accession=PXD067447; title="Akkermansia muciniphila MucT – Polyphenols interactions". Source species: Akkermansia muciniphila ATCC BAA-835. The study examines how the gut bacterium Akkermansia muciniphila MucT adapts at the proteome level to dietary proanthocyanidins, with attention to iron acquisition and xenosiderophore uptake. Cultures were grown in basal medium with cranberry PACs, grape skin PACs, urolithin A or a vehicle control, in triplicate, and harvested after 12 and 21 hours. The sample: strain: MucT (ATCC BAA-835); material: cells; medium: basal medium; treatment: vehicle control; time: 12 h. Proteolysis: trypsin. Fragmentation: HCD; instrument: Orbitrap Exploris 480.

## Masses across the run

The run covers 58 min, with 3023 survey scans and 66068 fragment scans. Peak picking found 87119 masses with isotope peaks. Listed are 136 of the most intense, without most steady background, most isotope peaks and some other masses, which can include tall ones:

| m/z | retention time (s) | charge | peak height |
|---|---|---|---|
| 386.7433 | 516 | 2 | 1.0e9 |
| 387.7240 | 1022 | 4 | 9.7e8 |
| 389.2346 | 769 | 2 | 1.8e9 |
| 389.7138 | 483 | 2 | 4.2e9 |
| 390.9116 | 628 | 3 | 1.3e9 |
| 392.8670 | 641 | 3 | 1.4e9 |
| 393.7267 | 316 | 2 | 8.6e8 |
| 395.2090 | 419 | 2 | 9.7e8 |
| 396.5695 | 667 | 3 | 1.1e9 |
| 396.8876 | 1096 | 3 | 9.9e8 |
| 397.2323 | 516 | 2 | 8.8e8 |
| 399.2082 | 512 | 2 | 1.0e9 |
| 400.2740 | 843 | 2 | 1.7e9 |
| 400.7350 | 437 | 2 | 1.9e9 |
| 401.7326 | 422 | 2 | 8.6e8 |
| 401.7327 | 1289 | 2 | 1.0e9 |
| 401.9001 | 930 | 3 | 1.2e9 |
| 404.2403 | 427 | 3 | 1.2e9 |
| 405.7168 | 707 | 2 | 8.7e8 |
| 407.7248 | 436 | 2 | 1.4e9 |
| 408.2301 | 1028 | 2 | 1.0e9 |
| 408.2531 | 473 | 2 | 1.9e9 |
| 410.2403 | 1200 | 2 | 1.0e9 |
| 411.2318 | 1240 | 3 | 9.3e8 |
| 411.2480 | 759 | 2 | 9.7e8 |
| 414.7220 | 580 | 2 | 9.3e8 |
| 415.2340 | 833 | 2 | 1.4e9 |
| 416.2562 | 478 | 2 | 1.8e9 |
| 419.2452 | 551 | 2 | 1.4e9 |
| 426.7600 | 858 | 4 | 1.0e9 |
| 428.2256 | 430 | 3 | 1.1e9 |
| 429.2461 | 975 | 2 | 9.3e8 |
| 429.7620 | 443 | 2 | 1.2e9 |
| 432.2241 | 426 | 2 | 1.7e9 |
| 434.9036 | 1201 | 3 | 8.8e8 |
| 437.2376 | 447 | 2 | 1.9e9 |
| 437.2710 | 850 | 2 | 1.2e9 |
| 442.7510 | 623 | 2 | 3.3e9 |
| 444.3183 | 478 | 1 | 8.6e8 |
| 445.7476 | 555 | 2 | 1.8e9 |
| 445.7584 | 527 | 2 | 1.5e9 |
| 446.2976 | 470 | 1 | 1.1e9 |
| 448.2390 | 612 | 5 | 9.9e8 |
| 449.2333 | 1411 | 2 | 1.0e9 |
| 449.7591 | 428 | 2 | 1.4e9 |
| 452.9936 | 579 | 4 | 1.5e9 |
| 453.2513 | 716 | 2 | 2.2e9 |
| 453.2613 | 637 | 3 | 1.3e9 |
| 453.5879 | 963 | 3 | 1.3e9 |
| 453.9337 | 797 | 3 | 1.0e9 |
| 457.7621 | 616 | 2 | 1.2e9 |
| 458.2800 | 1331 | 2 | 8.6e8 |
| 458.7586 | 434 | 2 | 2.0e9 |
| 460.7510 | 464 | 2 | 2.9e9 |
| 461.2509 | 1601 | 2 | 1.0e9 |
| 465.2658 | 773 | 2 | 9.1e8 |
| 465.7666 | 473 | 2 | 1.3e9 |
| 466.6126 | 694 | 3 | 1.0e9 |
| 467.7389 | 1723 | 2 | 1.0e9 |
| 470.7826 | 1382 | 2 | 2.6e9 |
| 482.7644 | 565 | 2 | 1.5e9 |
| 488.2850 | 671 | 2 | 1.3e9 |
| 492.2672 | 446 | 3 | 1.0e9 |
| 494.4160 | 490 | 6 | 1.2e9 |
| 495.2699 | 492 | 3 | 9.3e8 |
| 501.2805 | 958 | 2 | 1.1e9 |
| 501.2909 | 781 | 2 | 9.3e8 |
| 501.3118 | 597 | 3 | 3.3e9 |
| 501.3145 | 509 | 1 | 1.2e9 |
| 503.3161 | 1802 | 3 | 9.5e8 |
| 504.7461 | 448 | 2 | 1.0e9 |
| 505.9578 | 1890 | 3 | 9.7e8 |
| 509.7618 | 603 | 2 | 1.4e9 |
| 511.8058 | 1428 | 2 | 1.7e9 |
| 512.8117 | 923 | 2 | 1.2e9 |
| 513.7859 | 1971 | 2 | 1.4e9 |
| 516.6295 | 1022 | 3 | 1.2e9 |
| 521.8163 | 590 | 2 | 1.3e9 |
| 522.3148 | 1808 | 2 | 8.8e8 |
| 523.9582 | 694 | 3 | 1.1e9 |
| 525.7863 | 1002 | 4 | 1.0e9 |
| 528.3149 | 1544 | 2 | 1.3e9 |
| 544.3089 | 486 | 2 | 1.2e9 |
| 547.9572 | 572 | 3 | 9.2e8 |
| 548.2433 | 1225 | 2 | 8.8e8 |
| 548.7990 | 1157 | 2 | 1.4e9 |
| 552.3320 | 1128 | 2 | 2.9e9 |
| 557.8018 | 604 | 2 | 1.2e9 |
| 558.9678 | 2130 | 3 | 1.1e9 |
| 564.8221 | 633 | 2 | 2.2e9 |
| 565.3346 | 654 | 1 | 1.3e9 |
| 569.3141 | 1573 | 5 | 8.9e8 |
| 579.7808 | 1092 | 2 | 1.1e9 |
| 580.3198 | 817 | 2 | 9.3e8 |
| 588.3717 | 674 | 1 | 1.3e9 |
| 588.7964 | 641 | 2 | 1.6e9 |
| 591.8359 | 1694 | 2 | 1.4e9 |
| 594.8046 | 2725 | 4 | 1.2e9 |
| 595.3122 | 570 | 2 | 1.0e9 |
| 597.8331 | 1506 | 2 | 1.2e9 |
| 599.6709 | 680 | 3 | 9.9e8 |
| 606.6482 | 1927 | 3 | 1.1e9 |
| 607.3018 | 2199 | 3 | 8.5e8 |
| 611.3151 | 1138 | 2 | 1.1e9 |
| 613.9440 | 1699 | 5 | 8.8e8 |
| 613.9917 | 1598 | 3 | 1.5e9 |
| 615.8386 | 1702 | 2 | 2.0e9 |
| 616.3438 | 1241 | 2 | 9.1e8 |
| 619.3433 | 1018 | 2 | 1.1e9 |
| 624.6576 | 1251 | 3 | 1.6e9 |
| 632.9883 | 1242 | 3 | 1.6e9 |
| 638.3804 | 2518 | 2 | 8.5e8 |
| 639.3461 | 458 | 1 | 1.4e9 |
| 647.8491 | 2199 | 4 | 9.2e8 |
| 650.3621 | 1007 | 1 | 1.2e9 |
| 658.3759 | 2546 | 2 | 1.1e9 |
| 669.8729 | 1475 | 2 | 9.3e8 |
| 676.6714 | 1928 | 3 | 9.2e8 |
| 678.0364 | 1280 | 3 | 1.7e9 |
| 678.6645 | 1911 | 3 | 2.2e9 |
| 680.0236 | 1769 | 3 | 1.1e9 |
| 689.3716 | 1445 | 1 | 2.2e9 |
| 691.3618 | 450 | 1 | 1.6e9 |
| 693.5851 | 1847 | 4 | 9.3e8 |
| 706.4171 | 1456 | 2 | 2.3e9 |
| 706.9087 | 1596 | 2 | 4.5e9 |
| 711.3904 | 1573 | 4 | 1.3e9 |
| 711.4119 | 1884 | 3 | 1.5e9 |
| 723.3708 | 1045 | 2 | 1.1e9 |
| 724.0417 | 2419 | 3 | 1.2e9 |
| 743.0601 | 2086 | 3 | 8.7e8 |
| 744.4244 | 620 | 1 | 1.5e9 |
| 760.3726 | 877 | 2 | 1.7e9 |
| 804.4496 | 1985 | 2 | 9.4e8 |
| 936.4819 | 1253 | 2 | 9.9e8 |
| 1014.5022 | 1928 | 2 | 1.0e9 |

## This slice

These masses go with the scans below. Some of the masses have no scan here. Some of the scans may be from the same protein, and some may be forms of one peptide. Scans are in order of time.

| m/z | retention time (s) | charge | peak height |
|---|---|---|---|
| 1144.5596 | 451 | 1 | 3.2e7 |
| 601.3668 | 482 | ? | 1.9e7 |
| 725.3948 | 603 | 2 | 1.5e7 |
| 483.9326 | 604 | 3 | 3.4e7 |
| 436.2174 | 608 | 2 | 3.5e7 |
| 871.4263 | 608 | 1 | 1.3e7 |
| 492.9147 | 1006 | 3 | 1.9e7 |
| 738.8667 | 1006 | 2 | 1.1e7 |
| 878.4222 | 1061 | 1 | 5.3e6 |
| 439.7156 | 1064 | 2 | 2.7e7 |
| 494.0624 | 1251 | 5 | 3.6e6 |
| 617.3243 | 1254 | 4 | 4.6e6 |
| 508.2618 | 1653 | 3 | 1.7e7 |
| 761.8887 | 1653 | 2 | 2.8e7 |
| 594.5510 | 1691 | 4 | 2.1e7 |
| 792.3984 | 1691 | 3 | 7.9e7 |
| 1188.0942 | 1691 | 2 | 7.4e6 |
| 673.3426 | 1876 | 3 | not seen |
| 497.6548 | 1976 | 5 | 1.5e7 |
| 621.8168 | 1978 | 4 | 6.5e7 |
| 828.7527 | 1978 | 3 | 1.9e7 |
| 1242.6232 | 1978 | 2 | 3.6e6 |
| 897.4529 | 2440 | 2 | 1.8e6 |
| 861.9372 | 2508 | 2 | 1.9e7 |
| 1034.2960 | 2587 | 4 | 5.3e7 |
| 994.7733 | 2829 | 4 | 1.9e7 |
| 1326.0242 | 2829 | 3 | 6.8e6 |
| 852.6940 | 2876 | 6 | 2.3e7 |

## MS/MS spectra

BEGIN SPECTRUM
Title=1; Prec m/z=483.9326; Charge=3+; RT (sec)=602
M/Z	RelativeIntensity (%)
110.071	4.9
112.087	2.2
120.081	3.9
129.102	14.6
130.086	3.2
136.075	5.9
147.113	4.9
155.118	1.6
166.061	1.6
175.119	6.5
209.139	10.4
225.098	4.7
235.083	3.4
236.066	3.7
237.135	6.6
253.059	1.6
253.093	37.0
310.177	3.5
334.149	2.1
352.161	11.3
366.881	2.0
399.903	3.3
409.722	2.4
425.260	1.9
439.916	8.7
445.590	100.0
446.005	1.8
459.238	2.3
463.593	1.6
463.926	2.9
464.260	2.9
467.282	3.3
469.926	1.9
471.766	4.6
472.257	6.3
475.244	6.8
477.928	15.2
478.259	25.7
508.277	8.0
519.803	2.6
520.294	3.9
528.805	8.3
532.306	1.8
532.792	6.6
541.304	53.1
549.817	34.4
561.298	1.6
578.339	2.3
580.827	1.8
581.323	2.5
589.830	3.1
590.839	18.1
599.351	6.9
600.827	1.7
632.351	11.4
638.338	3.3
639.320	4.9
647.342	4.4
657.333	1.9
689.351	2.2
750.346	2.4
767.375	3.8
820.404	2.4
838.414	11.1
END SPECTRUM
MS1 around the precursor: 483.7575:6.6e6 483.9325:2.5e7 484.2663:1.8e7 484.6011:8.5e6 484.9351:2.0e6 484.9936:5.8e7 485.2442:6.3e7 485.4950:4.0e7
Marked peaks:
110.071: imm. H
112.087: imm. R-NH3
120.081: imm. F
175.119: y1+
209.139: internal-HV-CO
225.098: a2+
235.083: b2-H2O+
237.135: internal-HV
253.093: b2+
334.149: b3-H2O+
352.161: b3+
366.881: y9+++
399.903: y10+++
409.722: b7++
445.590: y11+++
467.282: internal-PGRR
477.928: p-H2O+++
478.259: p-NH3+++
541.304: y9-NH3++
549.817: y9++
581.323: b10++
590.839: y10-NH3++
599.351: y10++
632.351: y5+
638.338: b11++
Match: DHVPGRRPVFNR - good, 90%
From: Glutamine--tRNA ligase (glnS, B2UNE7)
Likely co-fragmented peptide: KAQMPTYK/2 at m/z 483.76, with y1+ 147.113, y2+ 310.177, b4+ 459.238, y4+ 508.277, y5+ 639.320, b6+ 657.333, y6+ 767.375, b7+ 820.404, y7+ 838.414

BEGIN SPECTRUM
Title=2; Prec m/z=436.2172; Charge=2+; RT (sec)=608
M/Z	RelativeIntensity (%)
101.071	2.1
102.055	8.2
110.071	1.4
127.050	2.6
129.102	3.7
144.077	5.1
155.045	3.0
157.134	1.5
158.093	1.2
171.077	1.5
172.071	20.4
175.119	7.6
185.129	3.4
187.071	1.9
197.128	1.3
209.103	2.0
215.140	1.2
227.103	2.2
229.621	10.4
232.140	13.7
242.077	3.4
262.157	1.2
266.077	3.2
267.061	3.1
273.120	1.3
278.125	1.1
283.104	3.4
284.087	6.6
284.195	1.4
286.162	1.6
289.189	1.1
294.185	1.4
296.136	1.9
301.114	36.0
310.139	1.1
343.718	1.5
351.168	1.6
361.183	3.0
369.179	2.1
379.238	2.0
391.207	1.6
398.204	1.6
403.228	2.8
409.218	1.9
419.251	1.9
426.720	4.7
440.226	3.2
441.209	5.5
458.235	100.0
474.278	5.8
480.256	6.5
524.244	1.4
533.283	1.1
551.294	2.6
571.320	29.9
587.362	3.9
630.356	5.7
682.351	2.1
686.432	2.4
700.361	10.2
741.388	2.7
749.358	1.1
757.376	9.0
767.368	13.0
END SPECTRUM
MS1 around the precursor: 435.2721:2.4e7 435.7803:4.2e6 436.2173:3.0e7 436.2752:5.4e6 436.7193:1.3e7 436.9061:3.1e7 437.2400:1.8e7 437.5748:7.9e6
Marked peaks:
102.055: imm. E
144.077: a2+
155.045: b2-NH3+
158.093: y1-NH3+
172.071: b2+
175.119: y1+
187.071: internal-GE
227.103: internal-PE
229.621: y4++
232.140: y2+
273.120: a3+
283.104: b3-H2O+
284.087: b3-NH3+
286.162: y5++
301.114: b3+
361.183: y3+
440.226: y4-H2O+
441.209: y4-NH3+
458.235: y4+
571.320: y5+
682.351: y6-H2O+
700.361: y6+
757.376: y7+
Match: NGEIPEGR - firm, 99%
From: Glutamine--tRNA ligase (glnS, B2UNE7)
Likely co-fragmented peptide: AHSIAAQGGINAAK/3 at m/z 436.91, with b2+ 209.103, y3+ 289.189, b3+ 296.136, y4+ 403.228, b4+ 409.218, b5+ 480.256, b6+ 551.294, y7+ 630.356

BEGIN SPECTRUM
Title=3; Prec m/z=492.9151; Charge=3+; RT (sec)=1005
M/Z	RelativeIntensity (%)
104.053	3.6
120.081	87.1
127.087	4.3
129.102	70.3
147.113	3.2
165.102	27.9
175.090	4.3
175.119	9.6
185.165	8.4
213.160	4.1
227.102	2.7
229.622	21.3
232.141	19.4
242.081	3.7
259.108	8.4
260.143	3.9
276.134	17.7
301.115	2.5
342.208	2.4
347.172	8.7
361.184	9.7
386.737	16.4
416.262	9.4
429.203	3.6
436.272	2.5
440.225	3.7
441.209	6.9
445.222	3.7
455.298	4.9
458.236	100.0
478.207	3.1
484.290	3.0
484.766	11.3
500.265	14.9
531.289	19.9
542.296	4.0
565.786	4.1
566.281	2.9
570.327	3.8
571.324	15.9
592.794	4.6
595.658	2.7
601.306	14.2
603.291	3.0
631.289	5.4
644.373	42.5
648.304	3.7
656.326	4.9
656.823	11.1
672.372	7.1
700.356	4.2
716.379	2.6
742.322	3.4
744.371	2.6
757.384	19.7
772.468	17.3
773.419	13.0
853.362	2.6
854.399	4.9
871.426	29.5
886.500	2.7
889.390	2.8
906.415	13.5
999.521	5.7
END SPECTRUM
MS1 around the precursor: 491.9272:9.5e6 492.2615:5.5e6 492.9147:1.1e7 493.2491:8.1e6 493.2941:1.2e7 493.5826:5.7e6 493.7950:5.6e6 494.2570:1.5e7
Relative to scan 2, this peptide measures about 605.30 Da heavier. Shared peaks include scan 2's y1+, y2+, y3+, y4+, y4++, y5+, y6+ and y7+. Moved by the same mass: that scan's b3+ to 906.415 (b8+ here).
Marked peaks:
104.053: imm. M
120.081: imm. F
175.119: y1+
227.102: internal-PE
229.622: y4++
232.141: y2+
259.108: b2-NH3+
260.143: internal-MK
276.134: b2+
301.115: internal-NGE
347.172: b3+
361.184: y3+
440.225: y4-H2O+
441.209: y4-NH3+
445.222: internal-AMKN
458.236: y4+
478.207: b4+
500.265: y9++
565.786: y10++
571.324: y5+
592.794: y11-NH3++
601.306: y11++
656.326: y12-H2O++
656.823: y12-NH3++
700.356: y6+
757.384: y7+
854.399: y8-NH3+
871.426: y8+
889.390: b8-NH3+
906.415: b8+
999.521: y9+
Match: FQAMKNGEIPEGR - firm, 99%
From: Glutamine--tRNA ligase (glnS, B2UNE7)
Likely co-fragmented peptide: VLELQAQGK/2 at m/z 493.29, with y1+ 147.113, b2+ 213.160, y5+ 531.289, y6+ 644.373, y7+ 773.419, y8+ 886.500

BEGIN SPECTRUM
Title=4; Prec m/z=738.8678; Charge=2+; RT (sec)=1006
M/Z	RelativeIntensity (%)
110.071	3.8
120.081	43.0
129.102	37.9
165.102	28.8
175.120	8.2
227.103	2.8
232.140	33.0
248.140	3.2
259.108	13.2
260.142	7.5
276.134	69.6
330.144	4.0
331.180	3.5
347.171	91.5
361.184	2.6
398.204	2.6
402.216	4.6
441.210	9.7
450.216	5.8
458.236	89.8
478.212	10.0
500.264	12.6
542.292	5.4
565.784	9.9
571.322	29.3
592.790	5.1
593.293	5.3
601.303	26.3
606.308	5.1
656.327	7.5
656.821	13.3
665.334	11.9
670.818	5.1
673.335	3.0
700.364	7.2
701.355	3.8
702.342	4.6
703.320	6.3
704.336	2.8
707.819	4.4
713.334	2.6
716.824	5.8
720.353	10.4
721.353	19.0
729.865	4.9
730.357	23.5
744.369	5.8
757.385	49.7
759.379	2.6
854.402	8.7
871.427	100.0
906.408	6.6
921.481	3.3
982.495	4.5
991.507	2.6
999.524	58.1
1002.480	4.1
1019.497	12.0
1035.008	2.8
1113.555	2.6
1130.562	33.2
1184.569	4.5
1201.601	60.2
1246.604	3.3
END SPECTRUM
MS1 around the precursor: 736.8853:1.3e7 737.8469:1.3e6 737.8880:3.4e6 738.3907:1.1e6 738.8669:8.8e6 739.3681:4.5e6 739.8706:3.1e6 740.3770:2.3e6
The same neutral mass as scan 3, in a different charge state and at about the same time. Shared peaks include scan 3's y5+, y6+, y7+, y8+, y9+, y9++, y10++ and y11++.
Marked peaks:
120.081: imm. F
175.120: y1+
227.103: internal-PE
232.140: y2+
248.140: a2+
259.108: b2-NH3+
260.142: internal-MK
276.134: b2+
330.144: b3-NH3+
331.180: internal-AMK
347.171: b3+
361.184: y3+
441.210: y4-NH3+
450.216: a4+
458.236: y4+
478.212: b4+
500.264: y9++
565.784: y10++
571.322: y5+
592.790: y11-NH3++
593.293: y11-NH3++ isotope
601.303: y11++
606.308: b5+
656.327: y12-H2O++
656.821: y12-NH3++
665.334: y12++
700.364: y6+
702.342: b6-H2O+
703.320: b6-NH3+
720.353: b6+
729.865: p-H2O++
730.357: p-NH3++
757.385: y7+
854.402: y8-NH3+
871.427: y8+
906.408: b8+
982.495: y9-NH3+
991.507: a9+
999.524: y9+
1002.480: b9-NH3+
1019.497: b9+
1130.562: y10+
1184.569: y11-NH3+
1201.601: y11+
Match: FQAMKNGEIPEGR - firm, 99%
From: Glutamine--tRNA ligase (glnS, B2UNE7)

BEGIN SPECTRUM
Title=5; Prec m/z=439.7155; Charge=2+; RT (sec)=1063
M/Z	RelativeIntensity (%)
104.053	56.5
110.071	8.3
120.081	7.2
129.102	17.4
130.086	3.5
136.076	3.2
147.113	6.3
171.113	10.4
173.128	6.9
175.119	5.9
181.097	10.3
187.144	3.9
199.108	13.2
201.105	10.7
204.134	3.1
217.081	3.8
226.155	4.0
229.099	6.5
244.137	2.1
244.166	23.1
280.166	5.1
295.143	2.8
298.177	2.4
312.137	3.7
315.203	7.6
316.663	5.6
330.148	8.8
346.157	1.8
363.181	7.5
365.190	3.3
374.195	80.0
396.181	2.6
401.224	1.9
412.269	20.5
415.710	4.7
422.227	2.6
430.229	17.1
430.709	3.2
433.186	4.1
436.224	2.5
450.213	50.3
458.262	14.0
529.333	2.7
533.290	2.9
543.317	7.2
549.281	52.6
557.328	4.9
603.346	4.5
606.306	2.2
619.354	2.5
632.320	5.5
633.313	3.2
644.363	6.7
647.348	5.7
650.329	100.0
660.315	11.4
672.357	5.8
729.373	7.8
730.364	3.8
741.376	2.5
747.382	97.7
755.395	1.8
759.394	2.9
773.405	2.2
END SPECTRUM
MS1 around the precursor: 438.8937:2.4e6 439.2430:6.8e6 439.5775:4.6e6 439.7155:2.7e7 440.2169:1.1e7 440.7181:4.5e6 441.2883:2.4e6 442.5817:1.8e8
Marked peaks:
104.053: imm. M
171.113: internal-PT-CO
175.119: y1+
181.097: internal-PT-H2O
199.108: internal-PT
201.105: a2+
229.099: b2+
280.166: internal-PTV-H2O
298.177: internal-PTV
312.137: b3-H2O+
316.663: y6-H2O++
330.148: b3+
346.157: y3-NH3+
363.181: y3+
365.190: y7-H2O++
374.195: y7++
430.709: p-H2O++
433.186: y4-NH3+
450.213: y4+
549.281: y5+
632.320: y6-H2O+
650.329: y6+
729.373: y7-H2O+
747.382: y7+
Match: MPTVSGMR - firm, 99%
From: Glutamine--tRNA ligase (glnS, B2UNE7)
Likely co-fragmented peptide: KITDVDTLDAPK/3 at m/z 439.24, with y1+ 147.113, y2+ 244.166, y3+ 315.203, y4+ 430.229, b4+ 458.262, y5+ 543.317, b5+ 557.328, y6+ 644.363, b6+ 672.357, b7+ 773.405

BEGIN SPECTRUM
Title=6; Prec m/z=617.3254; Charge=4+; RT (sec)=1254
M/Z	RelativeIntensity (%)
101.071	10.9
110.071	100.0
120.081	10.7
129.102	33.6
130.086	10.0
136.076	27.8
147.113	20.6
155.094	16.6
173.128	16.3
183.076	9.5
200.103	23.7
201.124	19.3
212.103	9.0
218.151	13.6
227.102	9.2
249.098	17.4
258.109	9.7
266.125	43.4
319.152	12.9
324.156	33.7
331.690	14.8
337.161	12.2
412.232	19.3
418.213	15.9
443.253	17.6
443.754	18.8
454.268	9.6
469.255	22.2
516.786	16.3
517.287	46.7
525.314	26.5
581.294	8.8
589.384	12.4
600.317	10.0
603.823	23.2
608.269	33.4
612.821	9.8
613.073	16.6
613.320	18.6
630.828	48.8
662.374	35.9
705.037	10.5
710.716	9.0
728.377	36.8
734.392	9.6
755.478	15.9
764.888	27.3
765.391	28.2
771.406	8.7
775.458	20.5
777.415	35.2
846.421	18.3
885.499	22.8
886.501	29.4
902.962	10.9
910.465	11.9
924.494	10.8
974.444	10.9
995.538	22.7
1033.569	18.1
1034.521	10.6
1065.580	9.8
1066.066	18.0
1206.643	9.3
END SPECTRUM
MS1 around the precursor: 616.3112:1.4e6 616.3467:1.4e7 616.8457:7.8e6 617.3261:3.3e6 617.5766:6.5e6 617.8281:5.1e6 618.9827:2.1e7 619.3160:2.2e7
Marked peaks:
101.071: imm. Q
110.071: imm. H
120.081: imm. F
129.102: y1-H2O+
130.086: y1-NH3+
136.076: imm. Y
147.113: y1+
200.103: internal-QA
201.124: y2-NH3+
212.103: internal-PN
218.151: y2+
227.102: internal-PE
249.098: b2-NH3+
266.125: b2+
319.152: b3-H2O+
324.156: internal-PPE
331.690: y6++
337.161: b3+
412.232: y4+
469.255: b8++
525.314: y5+
603.823: y11++
612.821: p-H2O++++
613.073: p-NH3++++
613.320: p-NH3++++ isotope
630.828: b11++
662.374: y6+
710.716: y19+++
734.392: y20+++
764.888: b14++
765.391: y14++
775.458: y7+
846.421: b15++
902.962: b16++
995.538: y9+
1206.643: y11+
Match: HQAPVTRFPPEPNGYLHIGHAK - firm, 99%
From: Glutamine--tRNA ligase (glnS, B2UNE7)

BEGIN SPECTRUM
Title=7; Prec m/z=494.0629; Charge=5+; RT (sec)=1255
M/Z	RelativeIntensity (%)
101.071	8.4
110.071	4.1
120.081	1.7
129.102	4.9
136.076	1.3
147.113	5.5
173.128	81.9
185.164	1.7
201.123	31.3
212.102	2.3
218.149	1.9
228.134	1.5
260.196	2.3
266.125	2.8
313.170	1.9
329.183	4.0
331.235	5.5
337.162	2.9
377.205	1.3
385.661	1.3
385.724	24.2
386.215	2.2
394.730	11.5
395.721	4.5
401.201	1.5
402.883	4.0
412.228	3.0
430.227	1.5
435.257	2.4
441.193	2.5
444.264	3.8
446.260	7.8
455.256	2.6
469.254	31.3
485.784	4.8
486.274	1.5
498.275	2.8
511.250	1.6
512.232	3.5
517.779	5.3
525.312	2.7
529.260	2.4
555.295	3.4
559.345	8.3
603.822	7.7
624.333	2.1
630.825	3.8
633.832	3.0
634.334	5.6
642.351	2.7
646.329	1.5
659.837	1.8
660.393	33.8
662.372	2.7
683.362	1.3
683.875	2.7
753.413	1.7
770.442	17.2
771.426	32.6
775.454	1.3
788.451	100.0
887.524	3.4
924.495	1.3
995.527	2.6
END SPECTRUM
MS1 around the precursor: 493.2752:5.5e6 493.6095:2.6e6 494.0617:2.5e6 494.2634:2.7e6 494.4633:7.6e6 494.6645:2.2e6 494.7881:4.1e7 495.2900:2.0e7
The same neutral mass as scan 6, in a different charge state and at about the same time. The peaks in common include that scan's y1+, y2+, y4+, y5+, y6+, y7+, y9+ and y11++.
Marked peaks:
101.071: imm. Q
110.071: imm. H
120.081: imm. F
129.102: y1-H2O+
136.076: imm. Y
147.113: y1+
201.123: y2-NH3+
218.149: y2+
266.125: b2+
313.170: b8+++
337.162: b3+
395.721: b7++
402.883: y11+++
412.228: y4+
469.254: b8++
498.275: y9++
517.779: b9++
525.312: y5+
555.295: y10++
603.822: y11++
630.825: b11++
634.334: b6+
659.837: y12-NH3++
662.372: y6+
775.454: y7+
995.527: y9+
Match: HQAPVTRFPPEPNGYLHIGHAK - firm, 99%
From: Glutamine--tRNA ligase (glnS, B2UNE7)
Likely co-fragmented peptide: TVQTLDALK/2 at m/z 494.79, with y2+ 260.196, b3+ 329.183, y3+ 331.235, b4+ 430.227, y4+ 446.260, y5+ 559.345, y6+ 660.393, y7+ 788.451

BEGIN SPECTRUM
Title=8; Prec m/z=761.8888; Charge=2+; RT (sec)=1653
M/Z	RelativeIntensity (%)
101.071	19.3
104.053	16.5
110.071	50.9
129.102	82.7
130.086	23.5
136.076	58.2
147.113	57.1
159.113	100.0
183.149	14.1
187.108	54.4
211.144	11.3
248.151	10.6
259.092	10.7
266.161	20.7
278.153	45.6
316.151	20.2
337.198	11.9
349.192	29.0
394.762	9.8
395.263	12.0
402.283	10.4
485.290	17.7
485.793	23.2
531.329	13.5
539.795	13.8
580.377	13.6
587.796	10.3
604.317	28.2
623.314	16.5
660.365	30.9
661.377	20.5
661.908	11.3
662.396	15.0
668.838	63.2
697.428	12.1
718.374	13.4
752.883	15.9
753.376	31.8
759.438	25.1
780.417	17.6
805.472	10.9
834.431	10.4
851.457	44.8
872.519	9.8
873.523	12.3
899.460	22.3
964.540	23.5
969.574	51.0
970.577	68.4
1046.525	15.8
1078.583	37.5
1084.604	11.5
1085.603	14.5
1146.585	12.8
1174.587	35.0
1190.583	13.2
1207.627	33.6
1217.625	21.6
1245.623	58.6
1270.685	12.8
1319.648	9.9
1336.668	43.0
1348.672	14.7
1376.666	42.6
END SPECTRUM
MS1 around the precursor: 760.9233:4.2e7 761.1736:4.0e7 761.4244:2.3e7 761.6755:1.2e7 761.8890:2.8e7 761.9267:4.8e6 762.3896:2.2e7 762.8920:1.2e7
Marked peaks:
101.071: imm. Q
104.053: imm. M
129.102: y1-H2O+
130.086: y1-NH3+
147.113: y1+
159.113: a2+
187.108: b2+
259.092: internal-EE
278.153: y2+
316.151: b3+
349.192: y3+
539.795: y9++
587.796: b10++
604.317: y10++
623.314: b11++
668.838: y11++
718.374: y12++
752.883: p-H2O++
753.376: p-NH3++
780.417: y6+
834.431: y7-NH3+
851.457: y7+
899.460: b8+
964.540: y8+
1046.525: b9+
1078.583: y9+
1146.585: a10+
1174.587: b10+
1207.627: y10+
1217.625: a11+
1245.623: b11+
1319.648: y11-NH3+
1336.668: y11+
1348.672: a12+
1376.666: b12+
Match: SVEENLARFQAMK - firm, 99%
From: Glutamine--tRNA ligase (glnS, B2UNE7)
Likely co-fragmented peptide: HKAPIKLITGVYAQSYGQDPLVEEVRK/4 at m/z 760.67, with b2+ 266.161, b3+ 337.198, y3+ 402.283, y4+ 531.329, y5+ 660.365, y6+ 759.438, y7+ 872.519, y8+ 969.574, y9+ 1084.604

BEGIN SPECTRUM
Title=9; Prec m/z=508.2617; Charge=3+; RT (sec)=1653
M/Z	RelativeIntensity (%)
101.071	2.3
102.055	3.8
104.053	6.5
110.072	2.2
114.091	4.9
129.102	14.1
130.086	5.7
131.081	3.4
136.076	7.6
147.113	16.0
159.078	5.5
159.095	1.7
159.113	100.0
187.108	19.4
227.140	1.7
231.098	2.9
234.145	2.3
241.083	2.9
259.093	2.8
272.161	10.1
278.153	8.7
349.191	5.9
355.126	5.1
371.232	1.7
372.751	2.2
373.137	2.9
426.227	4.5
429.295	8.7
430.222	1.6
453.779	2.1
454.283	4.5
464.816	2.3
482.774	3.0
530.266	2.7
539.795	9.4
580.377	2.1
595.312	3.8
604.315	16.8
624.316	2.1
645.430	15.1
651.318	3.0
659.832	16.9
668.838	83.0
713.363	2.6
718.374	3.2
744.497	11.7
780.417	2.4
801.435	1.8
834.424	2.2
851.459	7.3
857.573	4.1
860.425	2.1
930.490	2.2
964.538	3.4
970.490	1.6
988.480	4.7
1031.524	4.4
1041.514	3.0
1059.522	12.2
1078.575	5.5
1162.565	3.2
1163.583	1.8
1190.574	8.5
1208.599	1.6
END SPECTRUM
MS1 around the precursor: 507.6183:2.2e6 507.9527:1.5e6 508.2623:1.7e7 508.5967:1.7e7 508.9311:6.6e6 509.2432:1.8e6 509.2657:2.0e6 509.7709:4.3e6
Same neutral mass as scan 8, in a different charge state and at about the same time. The peaks in common include scan 8's y6+, y7+, y8+, y9+, y9++, y10++, y11++ and y12++.
Marked peaks:
101.071: imm. Q
102.055: imm. E
104.053: imm. M
129.102: y1-H2O+
130.086: y1-NH3+
147.113: y1+
159.113: a2+
187.108: b2+
231.098: internal-EE-CO
241.083: internal-EE-H2O
259.093: internal-EE
278.153: y2+
349.191: y3+
355.126: internal-EEN-H2O
373.137: internal-EEN
426.227: y7++
482.774: y8++
539.795: y9++
595.312: y10-H2O++
604.315: y10++
624.316: y5+
659.832: y11-H2O++
668.838: y11++
718.374: y12++
780.417: y6+
834.424: y7-NH3+
851.459: y7+
964.538: y8+
1078.575: y9+
Match: SVEENLARFQAMK - firm, 99%
From: Glutamine--tRNA ligase (glnS, B2UNE7)

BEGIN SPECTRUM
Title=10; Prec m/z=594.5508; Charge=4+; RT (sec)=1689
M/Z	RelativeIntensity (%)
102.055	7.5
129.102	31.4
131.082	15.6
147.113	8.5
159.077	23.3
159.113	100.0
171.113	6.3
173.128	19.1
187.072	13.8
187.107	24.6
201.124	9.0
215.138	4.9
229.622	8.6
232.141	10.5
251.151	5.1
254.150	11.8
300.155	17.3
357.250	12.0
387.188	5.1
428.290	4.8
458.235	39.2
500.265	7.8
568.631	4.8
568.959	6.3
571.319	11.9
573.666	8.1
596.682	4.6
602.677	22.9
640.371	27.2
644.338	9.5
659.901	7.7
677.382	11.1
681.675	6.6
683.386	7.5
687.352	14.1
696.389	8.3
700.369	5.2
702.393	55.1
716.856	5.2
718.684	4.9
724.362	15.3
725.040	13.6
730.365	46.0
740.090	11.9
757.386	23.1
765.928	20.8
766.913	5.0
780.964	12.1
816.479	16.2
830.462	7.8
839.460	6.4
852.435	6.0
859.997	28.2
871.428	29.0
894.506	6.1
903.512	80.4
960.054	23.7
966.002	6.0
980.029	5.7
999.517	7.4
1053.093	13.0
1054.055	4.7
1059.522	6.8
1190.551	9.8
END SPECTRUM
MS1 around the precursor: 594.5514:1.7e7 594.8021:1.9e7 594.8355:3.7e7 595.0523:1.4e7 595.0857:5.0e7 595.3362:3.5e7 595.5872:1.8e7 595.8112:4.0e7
Against scan 9, the neutral mass is about 852.41 Da heavier. Shared peaks include scan 9's b2+. Shifted by that mass, divided by the ion's charge: that scan's y1+ to 999.517 (y9+ here), y7++ to 852.435 (y15++ here), y9++ to 966.002 (y17++ here).
Marked peaks:
102.055: imm. E
159.113: a2+
187.107: b2+
229.622: y4++
232.141: y2+
300.155: internal-GEI
458.235: y4+
500.265: y9++
568.631: y15+++
571.319: y5+
644.338: y17+++
687.352: y18+++
700.369: y6+
730.365: y19+++
757.386: y7+
852.435: y15++
871.428: y8+
966.002: y17++
999.517: y9+
Match: SVEENLARFQAMKNGEIPEGR - firm, 99%
From: Glutamine--tRNA ligase (glnS, B2UNE7)

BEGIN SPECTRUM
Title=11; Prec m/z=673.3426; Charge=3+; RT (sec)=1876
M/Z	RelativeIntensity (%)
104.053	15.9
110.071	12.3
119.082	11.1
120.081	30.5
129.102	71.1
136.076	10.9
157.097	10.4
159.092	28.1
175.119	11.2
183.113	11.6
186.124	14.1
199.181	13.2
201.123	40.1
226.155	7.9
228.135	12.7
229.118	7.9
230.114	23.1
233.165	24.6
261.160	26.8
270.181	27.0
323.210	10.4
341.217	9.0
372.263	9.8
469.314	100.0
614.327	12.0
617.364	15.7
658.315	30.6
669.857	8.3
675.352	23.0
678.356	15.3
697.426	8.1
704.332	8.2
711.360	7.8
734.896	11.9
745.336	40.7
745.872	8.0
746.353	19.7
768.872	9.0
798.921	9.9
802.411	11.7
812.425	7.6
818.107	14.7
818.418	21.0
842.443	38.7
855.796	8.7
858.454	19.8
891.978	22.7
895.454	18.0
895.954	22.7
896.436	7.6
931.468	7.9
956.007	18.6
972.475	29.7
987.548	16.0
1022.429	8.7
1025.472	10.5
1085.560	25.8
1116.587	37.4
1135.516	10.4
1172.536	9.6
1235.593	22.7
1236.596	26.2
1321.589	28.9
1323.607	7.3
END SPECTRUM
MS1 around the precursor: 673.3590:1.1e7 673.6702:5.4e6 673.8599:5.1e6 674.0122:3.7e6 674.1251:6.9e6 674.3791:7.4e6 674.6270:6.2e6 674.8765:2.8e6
Marked peaks:
104.053: imm. M
120.081: imm. F
129.102: y1-H2O+
159.092: imm. W
201.123: a2+
229.118: b2+
323.210: internal-PPK
372.263: y3+
469.314: y4+
697.426: y6+
745.872: y12++
802.411: y13++
895.454: y14++
895.954: y14++ isotope
1025.472: b8-H2O+
1172.536: b9-H2O+
1321.589: b10+
Match: EVWIERDDFMLDPPKK - good, 90%
From: Glutamine--tRNA ligase (glnS, B2UNE7)

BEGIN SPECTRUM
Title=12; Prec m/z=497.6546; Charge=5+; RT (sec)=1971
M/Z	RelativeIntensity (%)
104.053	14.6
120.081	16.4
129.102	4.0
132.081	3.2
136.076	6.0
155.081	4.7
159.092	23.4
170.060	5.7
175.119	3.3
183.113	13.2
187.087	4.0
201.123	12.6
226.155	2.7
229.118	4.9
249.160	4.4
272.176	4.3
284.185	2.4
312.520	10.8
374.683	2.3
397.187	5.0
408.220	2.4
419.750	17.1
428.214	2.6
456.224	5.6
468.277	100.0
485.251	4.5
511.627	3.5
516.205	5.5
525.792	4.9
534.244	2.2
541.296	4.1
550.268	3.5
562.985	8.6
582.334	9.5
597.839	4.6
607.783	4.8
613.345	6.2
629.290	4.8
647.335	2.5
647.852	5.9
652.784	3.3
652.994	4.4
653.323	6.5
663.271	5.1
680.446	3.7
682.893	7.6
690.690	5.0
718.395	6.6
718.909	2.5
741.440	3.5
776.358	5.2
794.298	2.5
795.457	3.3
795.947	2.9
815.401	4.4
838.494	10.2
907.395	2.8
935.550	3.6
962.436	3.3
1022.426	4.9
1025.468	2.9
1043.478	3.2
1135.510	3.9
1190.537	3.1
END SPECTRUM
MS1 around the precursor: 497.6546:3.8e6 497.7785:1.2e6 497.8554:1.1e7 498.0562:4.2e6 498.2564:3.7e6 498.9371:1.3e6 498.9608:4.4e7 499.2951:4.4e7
Compared with scan 11, this peptide measures about 466.23 Da heavier. Shared peaks include scan 11's b2+. Moved by the same mass: scan 11's y3+ to 838.494 (y6+ here), y4+ to 935.550 (y7+ here).
Marked peaks:
104.053: imm. M
120.081: imm. F
136.076: imm. Y
159.092: imm. W
175.119: y1+
201.123: a2+
226.155: internal-PK
229.118: b2+
312.520: y7+++
397.187: b3-H2O+
419.750: y6++
468.277: y7++
485.251: y3+
516.205: internal-ERDD
525.792: y8++
582.334: y9++
613.345: y4+
647.852: y10++
652.784: b10-NH3++
652.994: y15+++
653.323: y15+++ isotope
690.690: y16+++
741.440: y5+
838.494: y6+
935.550: y7+
1025.468: b8-H2O+
1043.478: b8+
1190.537: b9+
Match: EVWIERDDFMLDPPKKYFR - firm, 99%
From: Glutamine--tRNA ligase (glnS, B2UNE7)

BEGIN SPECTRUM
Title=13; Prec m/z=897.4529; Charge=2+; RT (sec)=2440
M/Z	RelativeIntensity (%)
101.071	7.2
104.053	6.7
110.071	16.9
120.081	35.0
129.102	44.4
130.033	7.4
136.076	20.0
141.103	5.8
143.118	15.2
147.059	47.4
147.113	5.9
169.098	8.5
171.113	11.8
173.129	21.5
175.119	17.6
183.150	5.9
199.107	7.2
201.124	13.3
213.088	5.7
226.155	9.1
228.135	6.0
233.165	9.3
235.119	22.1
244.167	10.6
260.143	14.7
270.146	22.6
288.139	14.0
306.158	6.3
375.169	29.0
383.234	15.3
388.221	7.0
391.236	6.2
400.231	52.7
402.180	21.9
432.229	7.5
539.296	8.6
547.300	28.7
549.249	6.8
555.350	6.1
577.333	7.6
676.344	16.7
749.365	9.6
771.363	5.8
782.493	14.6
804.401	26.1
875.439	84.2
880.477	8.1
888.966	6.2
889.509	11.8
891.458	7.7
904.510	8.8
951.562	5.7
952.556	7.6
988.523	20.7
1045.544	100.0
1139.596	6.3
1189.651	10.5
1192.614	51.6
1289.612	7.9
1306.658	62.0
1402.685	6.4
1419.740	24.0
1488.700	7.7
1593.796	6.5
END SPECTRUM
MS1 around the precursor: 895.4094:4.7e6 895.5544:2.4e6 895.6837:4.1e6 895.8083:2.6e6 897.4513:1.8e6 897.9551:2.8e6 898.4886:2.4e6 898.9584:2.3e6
Marked peaks:
101.071: imm. Q
120.081: imm. F
143.118: internal-GI-CO
171.113: internal-GI
173.129: a2+
175.119: y1+
201.124: b2+
228.135: internal-LN
260.143: internal-IC(+71.04)-CO
288.139: internal-IC(+71.04)
375.169: b3+
400.231: y4+
402.180: internal-C(+71.04)LN
547.300: y5+
549.249: internal-C(+71.04)LNF
676.344: y6+
749.365: b6+
804.401: y7+
875.439: y8+
988.523: y9+
1045.544: y10+
1192.614: y11+
1306.658: y12+
1419.740: y13+
1593.796: y14+
Match: SIC(+71.04)LNFGIAQEFPGAR - good, 90%
From: Glutamine--tRNA ligase (glnS, B2UNE7)

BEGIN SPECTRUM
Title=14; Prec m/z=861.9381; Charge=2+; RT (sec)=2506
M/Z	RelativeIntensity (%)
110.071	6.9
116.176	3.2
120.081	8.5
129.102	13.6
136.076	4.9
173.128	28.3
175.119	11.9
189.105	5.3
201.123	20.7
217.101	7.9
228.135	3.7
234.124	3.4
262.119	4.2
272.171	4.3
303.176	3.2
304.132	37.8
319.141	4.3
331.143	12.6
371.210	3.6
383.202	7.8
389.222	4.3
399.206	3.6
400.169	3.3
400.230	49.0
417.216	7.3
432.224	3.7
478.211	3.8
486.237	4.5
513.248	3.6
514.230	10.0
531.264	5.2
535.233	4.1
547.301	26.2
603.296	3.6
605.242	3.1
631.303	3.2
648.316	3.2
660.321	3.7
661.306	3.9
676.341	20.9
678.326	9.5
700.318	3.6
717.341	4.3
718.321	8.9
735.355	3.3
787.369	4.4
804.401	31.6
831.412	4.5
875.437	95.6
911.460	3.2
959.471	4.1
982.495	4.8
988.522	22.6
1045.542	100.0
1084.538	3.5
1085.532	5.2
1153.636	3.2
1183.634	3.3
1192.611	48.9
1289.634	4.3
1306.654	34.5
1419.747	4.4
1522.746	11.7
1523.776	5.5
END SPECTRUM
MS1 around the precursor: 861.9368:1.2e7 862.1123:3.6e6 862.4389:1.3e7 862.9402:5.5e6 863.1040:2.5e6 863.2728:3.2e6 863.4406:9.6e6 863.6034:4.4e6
Relative to scan 13, this peptide measures about 71.03 Da lighter. Recurring here: scan 13's y6+, y7+, y8+, y9+, y10+, y11+, y12+ and y13+. Shifted by that mass: that scan's b3+ to 304.132, b6+ to 678.326, y14+ to 1522.746.
Marked peaks:
120.081: imm. F
173.128: a2+
175.119: y1+
189.105: internal-IC-CO
201.123: b2+
217.101: internal-IC
228.135: internal-LN
234.124: internal-NF-CO
262.119: internal-NF
303.176: y3+
304.132: b3+
319.141: internal-NFG
331.143: internal-CLN
383.202: y4-NH3+
389.222: a4+
399.206: b4-H2O+
400.230: y4+
417.216: b4+
432.224: internal-LNFG
478.211: internal-CLNF
513.248: b5-H2O+
514.230: b5-NH3+
531.264: b5+
547.301: y5+
660.321: b6-H2O+
661.306: b6-NH3+
676.341: y6+
678.326: b6+
717.341: b7-H2O+
718.321: b7-NH3+
735.355: b7+
787.369: y7-NH3+
804.401: y7+
831.412: b8-NH3+
875.437: y8+
988.522: y9+
1045.542: y10+
1192.611: y11+
1289.634: y12-NH3+
1306.654: y12+
1419.747: y13+
1522.746: y14+
Match: SICLNFGIAQEFPGAR - firm, 99%
From: Glutamine--tRNA ligase (glnS, B2UNE7)

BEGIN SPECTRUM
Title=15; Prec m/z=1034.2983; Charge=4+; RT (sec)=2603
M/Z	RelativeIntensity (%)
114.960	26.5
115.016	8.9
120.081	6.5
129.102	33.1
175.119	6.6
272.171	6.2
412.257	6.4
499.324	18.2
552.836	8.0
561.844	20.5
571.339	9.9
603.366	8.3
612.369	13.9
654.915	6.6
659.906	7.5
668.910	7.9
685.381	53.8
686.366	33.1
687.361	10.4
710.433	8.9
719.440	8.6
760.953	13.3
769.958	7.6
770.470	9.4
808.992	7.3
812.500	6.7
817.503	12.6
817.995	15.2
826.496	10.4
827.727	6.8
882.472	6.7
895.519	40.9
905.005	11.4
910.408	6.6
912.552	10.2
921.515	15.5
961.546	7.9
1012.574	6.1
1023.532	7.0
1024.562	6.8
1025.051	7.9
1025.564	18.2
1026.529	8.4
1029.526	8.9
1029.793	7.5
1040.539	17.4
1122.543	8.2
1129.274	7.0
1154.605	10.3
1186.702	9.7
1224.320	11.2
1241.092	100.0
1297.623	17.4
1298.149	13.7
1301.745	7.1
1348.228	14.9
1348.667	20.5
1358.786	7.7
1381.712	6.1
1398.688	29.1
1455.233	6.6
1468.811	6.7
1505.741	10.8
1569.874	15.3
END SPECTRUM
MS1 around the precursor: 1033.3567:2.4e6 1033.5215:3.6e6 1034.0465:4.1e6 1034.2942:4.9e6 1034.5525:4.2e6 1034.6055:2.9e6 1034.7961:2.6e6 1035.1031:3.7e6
Marked peaks:
175.119: y1+
552.836: b10-H2O++
561.844: b10++
571.339: b5+
603.366: b11-H2O++
612.369: b11++
659.906: b12-H2O++
668.910: b12++
685.381: b6+
710.433: b13-H2O++
719.440: b13++
760.953: b14-H2O++
769.958: b14++
817.503: b15-H2O++
817.995: b15-NH3++
826.496: b15++
827.727: y22+++
895.519: b8+
1029.526: p-NH3++++
1040.539: y9+
1241.092: y22++
1297.623: y23++
1381.712: y12+
1398.688: y25++
1505.741: y27++
Match: RMAVLNPLKVTITTLPENAEEMAEVLNNPEKPEEGVR selected as M+2 - good, 90%
From: Glutamine--tRNA ligase (glnS, B2UNE7)

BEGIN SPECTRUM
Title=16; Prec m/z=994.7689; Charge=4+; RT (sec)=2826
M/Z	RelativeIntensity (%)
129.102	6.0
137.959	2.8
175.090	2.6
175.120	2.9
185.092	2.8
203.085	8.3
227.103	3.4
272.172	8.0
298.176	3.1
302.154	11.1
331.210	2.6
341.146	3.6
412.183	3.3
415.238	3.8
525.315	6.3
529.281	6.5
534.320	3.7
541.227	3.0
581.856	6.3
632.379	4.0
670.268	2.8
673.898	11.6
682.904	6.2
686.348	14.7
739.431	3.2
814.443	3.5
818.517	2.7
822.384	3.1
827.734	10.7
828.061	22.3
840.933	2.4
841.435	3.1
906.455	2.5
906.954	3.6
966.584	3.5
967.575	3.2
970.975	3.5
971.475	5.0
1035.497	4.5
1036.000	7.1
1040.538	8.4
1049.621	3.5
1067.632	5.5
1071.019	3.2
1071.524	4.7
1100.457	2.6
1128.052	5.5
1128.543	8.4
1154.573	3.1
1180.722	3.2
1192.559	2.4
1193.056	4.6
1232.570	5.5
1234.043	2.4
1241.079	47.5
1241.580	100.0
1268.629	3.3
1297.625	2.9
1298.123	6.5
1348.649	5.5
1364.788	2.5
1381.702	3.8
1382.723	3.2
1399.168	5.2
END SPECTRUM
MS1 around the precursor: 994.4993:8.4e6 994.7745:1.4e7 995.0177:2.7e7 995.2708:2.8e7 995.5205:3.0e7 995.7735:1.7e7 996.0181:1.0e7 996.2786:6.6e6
Marked peaks:
175.090: a2+
175.120: y1+
203.085: b2+
227.103: internal-PE
302.154: b3+
331.210: y3+
341.146: internal-PEN
412.183: internal-PENA
415.238: b4+
525.315: b10-H2O++
529.281: b5+
534.320: b10++
541.227: internal-PENAE
581.856: b11-H2O++
632.379: b12-H2O++
670.268: internal-PENAEE
682.904: b13-H2O++
686.348: y6+
814.443: y7+
827.734: y22+++
828.061: y22+++ isotope
840.933: y15++
841.435: y15++ isotope
906.455: y16++
906.954: y16++ isotope
966.584: b9+
970.975: y17++
971.475: y17++ isotope
1035.497: y18++
1036.000: y18++ isotope
1040.538: y9+
1049.621: b10-H2O+
1067.632: b10+
1071.019: y19++
1071.524: y19++ isotope
1154.573: y10+
1180.722: b11+
1192.559: y21++
1193.056: y21++ isotope
1232.570: y22-NH3++
1241.079: y22++
1241.580: y22++ isotope
1268.629: y11+
1297.625: y23++
1298.123: y23++ isotope
1381.702: y12+
Match: MAVLNPLKVTITTLPENAEEMAEVLNNPEKPEEGVR - firm, 99%
From: Glutamine--tRNA ligase (glnS, B2UNE7)

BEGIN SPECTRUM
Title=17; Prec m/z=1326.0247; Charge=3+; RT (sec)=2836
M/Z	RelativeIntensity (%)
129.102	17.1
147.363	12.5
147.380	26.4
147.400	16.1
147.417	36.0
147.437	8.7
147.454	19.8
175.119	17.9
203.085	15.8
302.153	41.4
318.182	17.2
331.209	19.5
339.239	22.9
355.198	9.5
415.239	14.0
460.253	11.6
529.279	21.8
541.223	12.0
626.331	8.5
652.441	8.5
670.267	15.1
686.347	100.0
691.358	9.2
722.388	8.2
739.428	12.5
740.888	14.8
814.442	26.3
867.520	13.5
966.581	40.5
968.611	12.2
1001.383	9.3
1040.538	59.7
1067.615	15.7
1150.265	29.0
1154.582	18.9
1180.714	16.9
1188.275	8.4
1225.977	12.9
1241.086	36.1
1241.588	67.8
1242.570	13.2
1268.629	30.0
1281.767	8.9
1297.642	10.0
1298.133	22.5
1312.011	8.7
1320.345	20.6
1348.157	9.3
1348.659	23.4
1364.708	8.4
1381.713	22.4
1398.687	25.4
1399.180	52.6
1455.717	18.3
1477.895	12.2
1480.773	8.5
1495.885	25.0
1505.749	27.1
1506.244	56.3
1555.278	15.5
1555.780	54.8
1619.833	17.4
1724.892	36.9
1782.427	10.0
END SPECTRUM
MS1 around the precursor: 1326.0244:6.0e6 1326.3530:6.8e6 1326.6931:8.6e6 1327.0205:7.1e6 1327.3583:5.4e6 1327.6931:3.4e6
Same neutral mass as scan 16, at another charge and at about the same time. Shared peaks include that scan's y6+, y7+, y9+, y10+, y11+, y12+, y22++ and y23++.
Marked peaks:
175.119: y1+
203.085: b2+
302.153: b3+
331.209: y3+
339.239: internal-PLK
355.198: internal-PEK
415.239: b4+
460.253: y4+
529.279: b5+
541.223: internal-PENAE
626.331: b6+
652.441: internal-PLKVTI
670.267: internal-PENAEE
686.347: y6+
691.358: y12++
722.388: b7-NH3+
739.428: b7+
740.888: y13++
814.442: y7+
867.520: b8+
966.581: b9+
1040.538: y9+
1067.615: b10+
1154.582: y10+
1180.714: b11+
1241.086: y22++
1241.588: y22++ isotope
1268.629: y11+
1281.767: b12+
1297.642: y23++
1298.133: y23++ isotope
1320.345: p-NH3+++
1348.157: y24++
1348.659: y24++ isotope
1381.713: y12+
1398.687: y25++
1399.180: y25++ isotope
1477.895: b14-H2O+
1480.773: y13+
1495.885: b14+
1505.749: y27++
1506.244: y27++ isotope
1555.278: y28++
1555.780: y28++ isotope
Match: MAVLNPLKVTITTLPENAEEMAEVLNNPEKPEEGVR - firm, 99%
From: Glutamine--tRNA ligase (glnS, B2UNE7)

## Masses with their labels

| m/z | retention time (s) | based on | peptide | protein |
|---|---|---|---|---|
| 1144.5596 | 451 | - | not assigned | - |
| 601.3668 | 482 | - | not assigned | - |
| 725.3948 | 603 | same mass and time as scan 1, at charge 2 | DHVPGRRPVFNR | glnS |
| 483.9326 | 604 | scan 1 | DHVPGRRPVFNR | glnS |
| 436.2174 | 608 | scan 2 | NGEIPEGR | glnS |
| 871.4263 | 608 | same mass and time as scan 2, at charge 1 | NGEIPEGR | glnS |
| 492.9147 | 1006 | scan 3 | FQAMKNGEIPEGR | glnS |
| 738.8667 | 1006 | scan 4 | FQAMKNGEIPEGR | glnS |
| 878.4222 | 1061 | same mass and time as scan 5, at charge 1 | MPTVSGMR | glnS |
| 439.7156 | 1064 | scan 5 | MPTVSGMR | glnS |
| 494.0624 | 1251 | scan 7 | HQAPVTRFPPEPNGYLHIGHAK | glnS |
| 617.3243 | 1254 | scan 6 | HQAPVTRFPPEPNGYLHIGHAK | glnS |
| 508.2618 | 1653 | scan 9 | SVEENLARFQAMK | glnS |
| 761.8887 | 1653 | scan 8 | SVEENLARFQAMK | glnS |
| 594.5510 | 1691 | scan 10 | SVEENLARFQAMKNGEIPEGR | glnS |
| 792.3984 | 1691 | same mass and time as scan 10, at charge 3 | SVEENLARFQAMKNGEIPEGR | glnS |
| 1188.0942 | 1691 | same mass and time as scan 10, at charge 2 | SVEENLARFQAMKNGEIPEGR | glnS |
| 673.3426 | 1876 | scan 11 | EVWIERDDFMLDPPKK | glnS |
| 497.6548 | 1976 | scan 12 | EVWIERDDFMLDPPKKYFR | glnS |
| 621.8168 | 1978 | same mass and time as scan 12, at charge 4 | EVWIERDDFMLDPPKKYFR | glnS |
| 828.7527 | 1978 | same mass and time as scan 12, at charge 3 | EVWIERDDFMLDPPKKYFR | glnS |
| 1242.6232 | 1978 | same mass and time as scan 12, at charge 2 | EVWIERDDFMLDPPKKYFR | glnS |
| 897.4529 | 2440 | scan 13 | SIC(+71.04)LNFGIAQEFPGAR | glnS |
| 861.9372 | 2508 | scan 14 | SICLNFGIAQEFPGAR | glnS |
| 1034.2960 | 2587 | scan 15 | RMAVLNPLKVTITTLPENAEEMAEVLNNPEKPEEGVR selected as M+2 | glnS |
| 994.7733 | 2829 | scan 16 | MAVLNPLKVTITTLPENAEEMAEVLNNPEKPEEGVR | glnS |
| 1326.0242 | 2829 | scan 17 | MAVLNPLKVTITTLPENAEEMAEVLNNPEKPEEGVR | glnS |
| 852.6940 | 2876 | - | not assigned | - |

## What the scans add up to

- Scans 1, 2, 3, 4, 5, 6, 7, 8, 9, 10, 11, 12, 13, 14, 15, 16 and 17: 12 peptides of Glutamine--tRNA ligase (glnS, B2UNE7). These scans cover residues 25-62, 151-171, 292-299, 344-380, 387-405 and 535-546 of its 559 residues.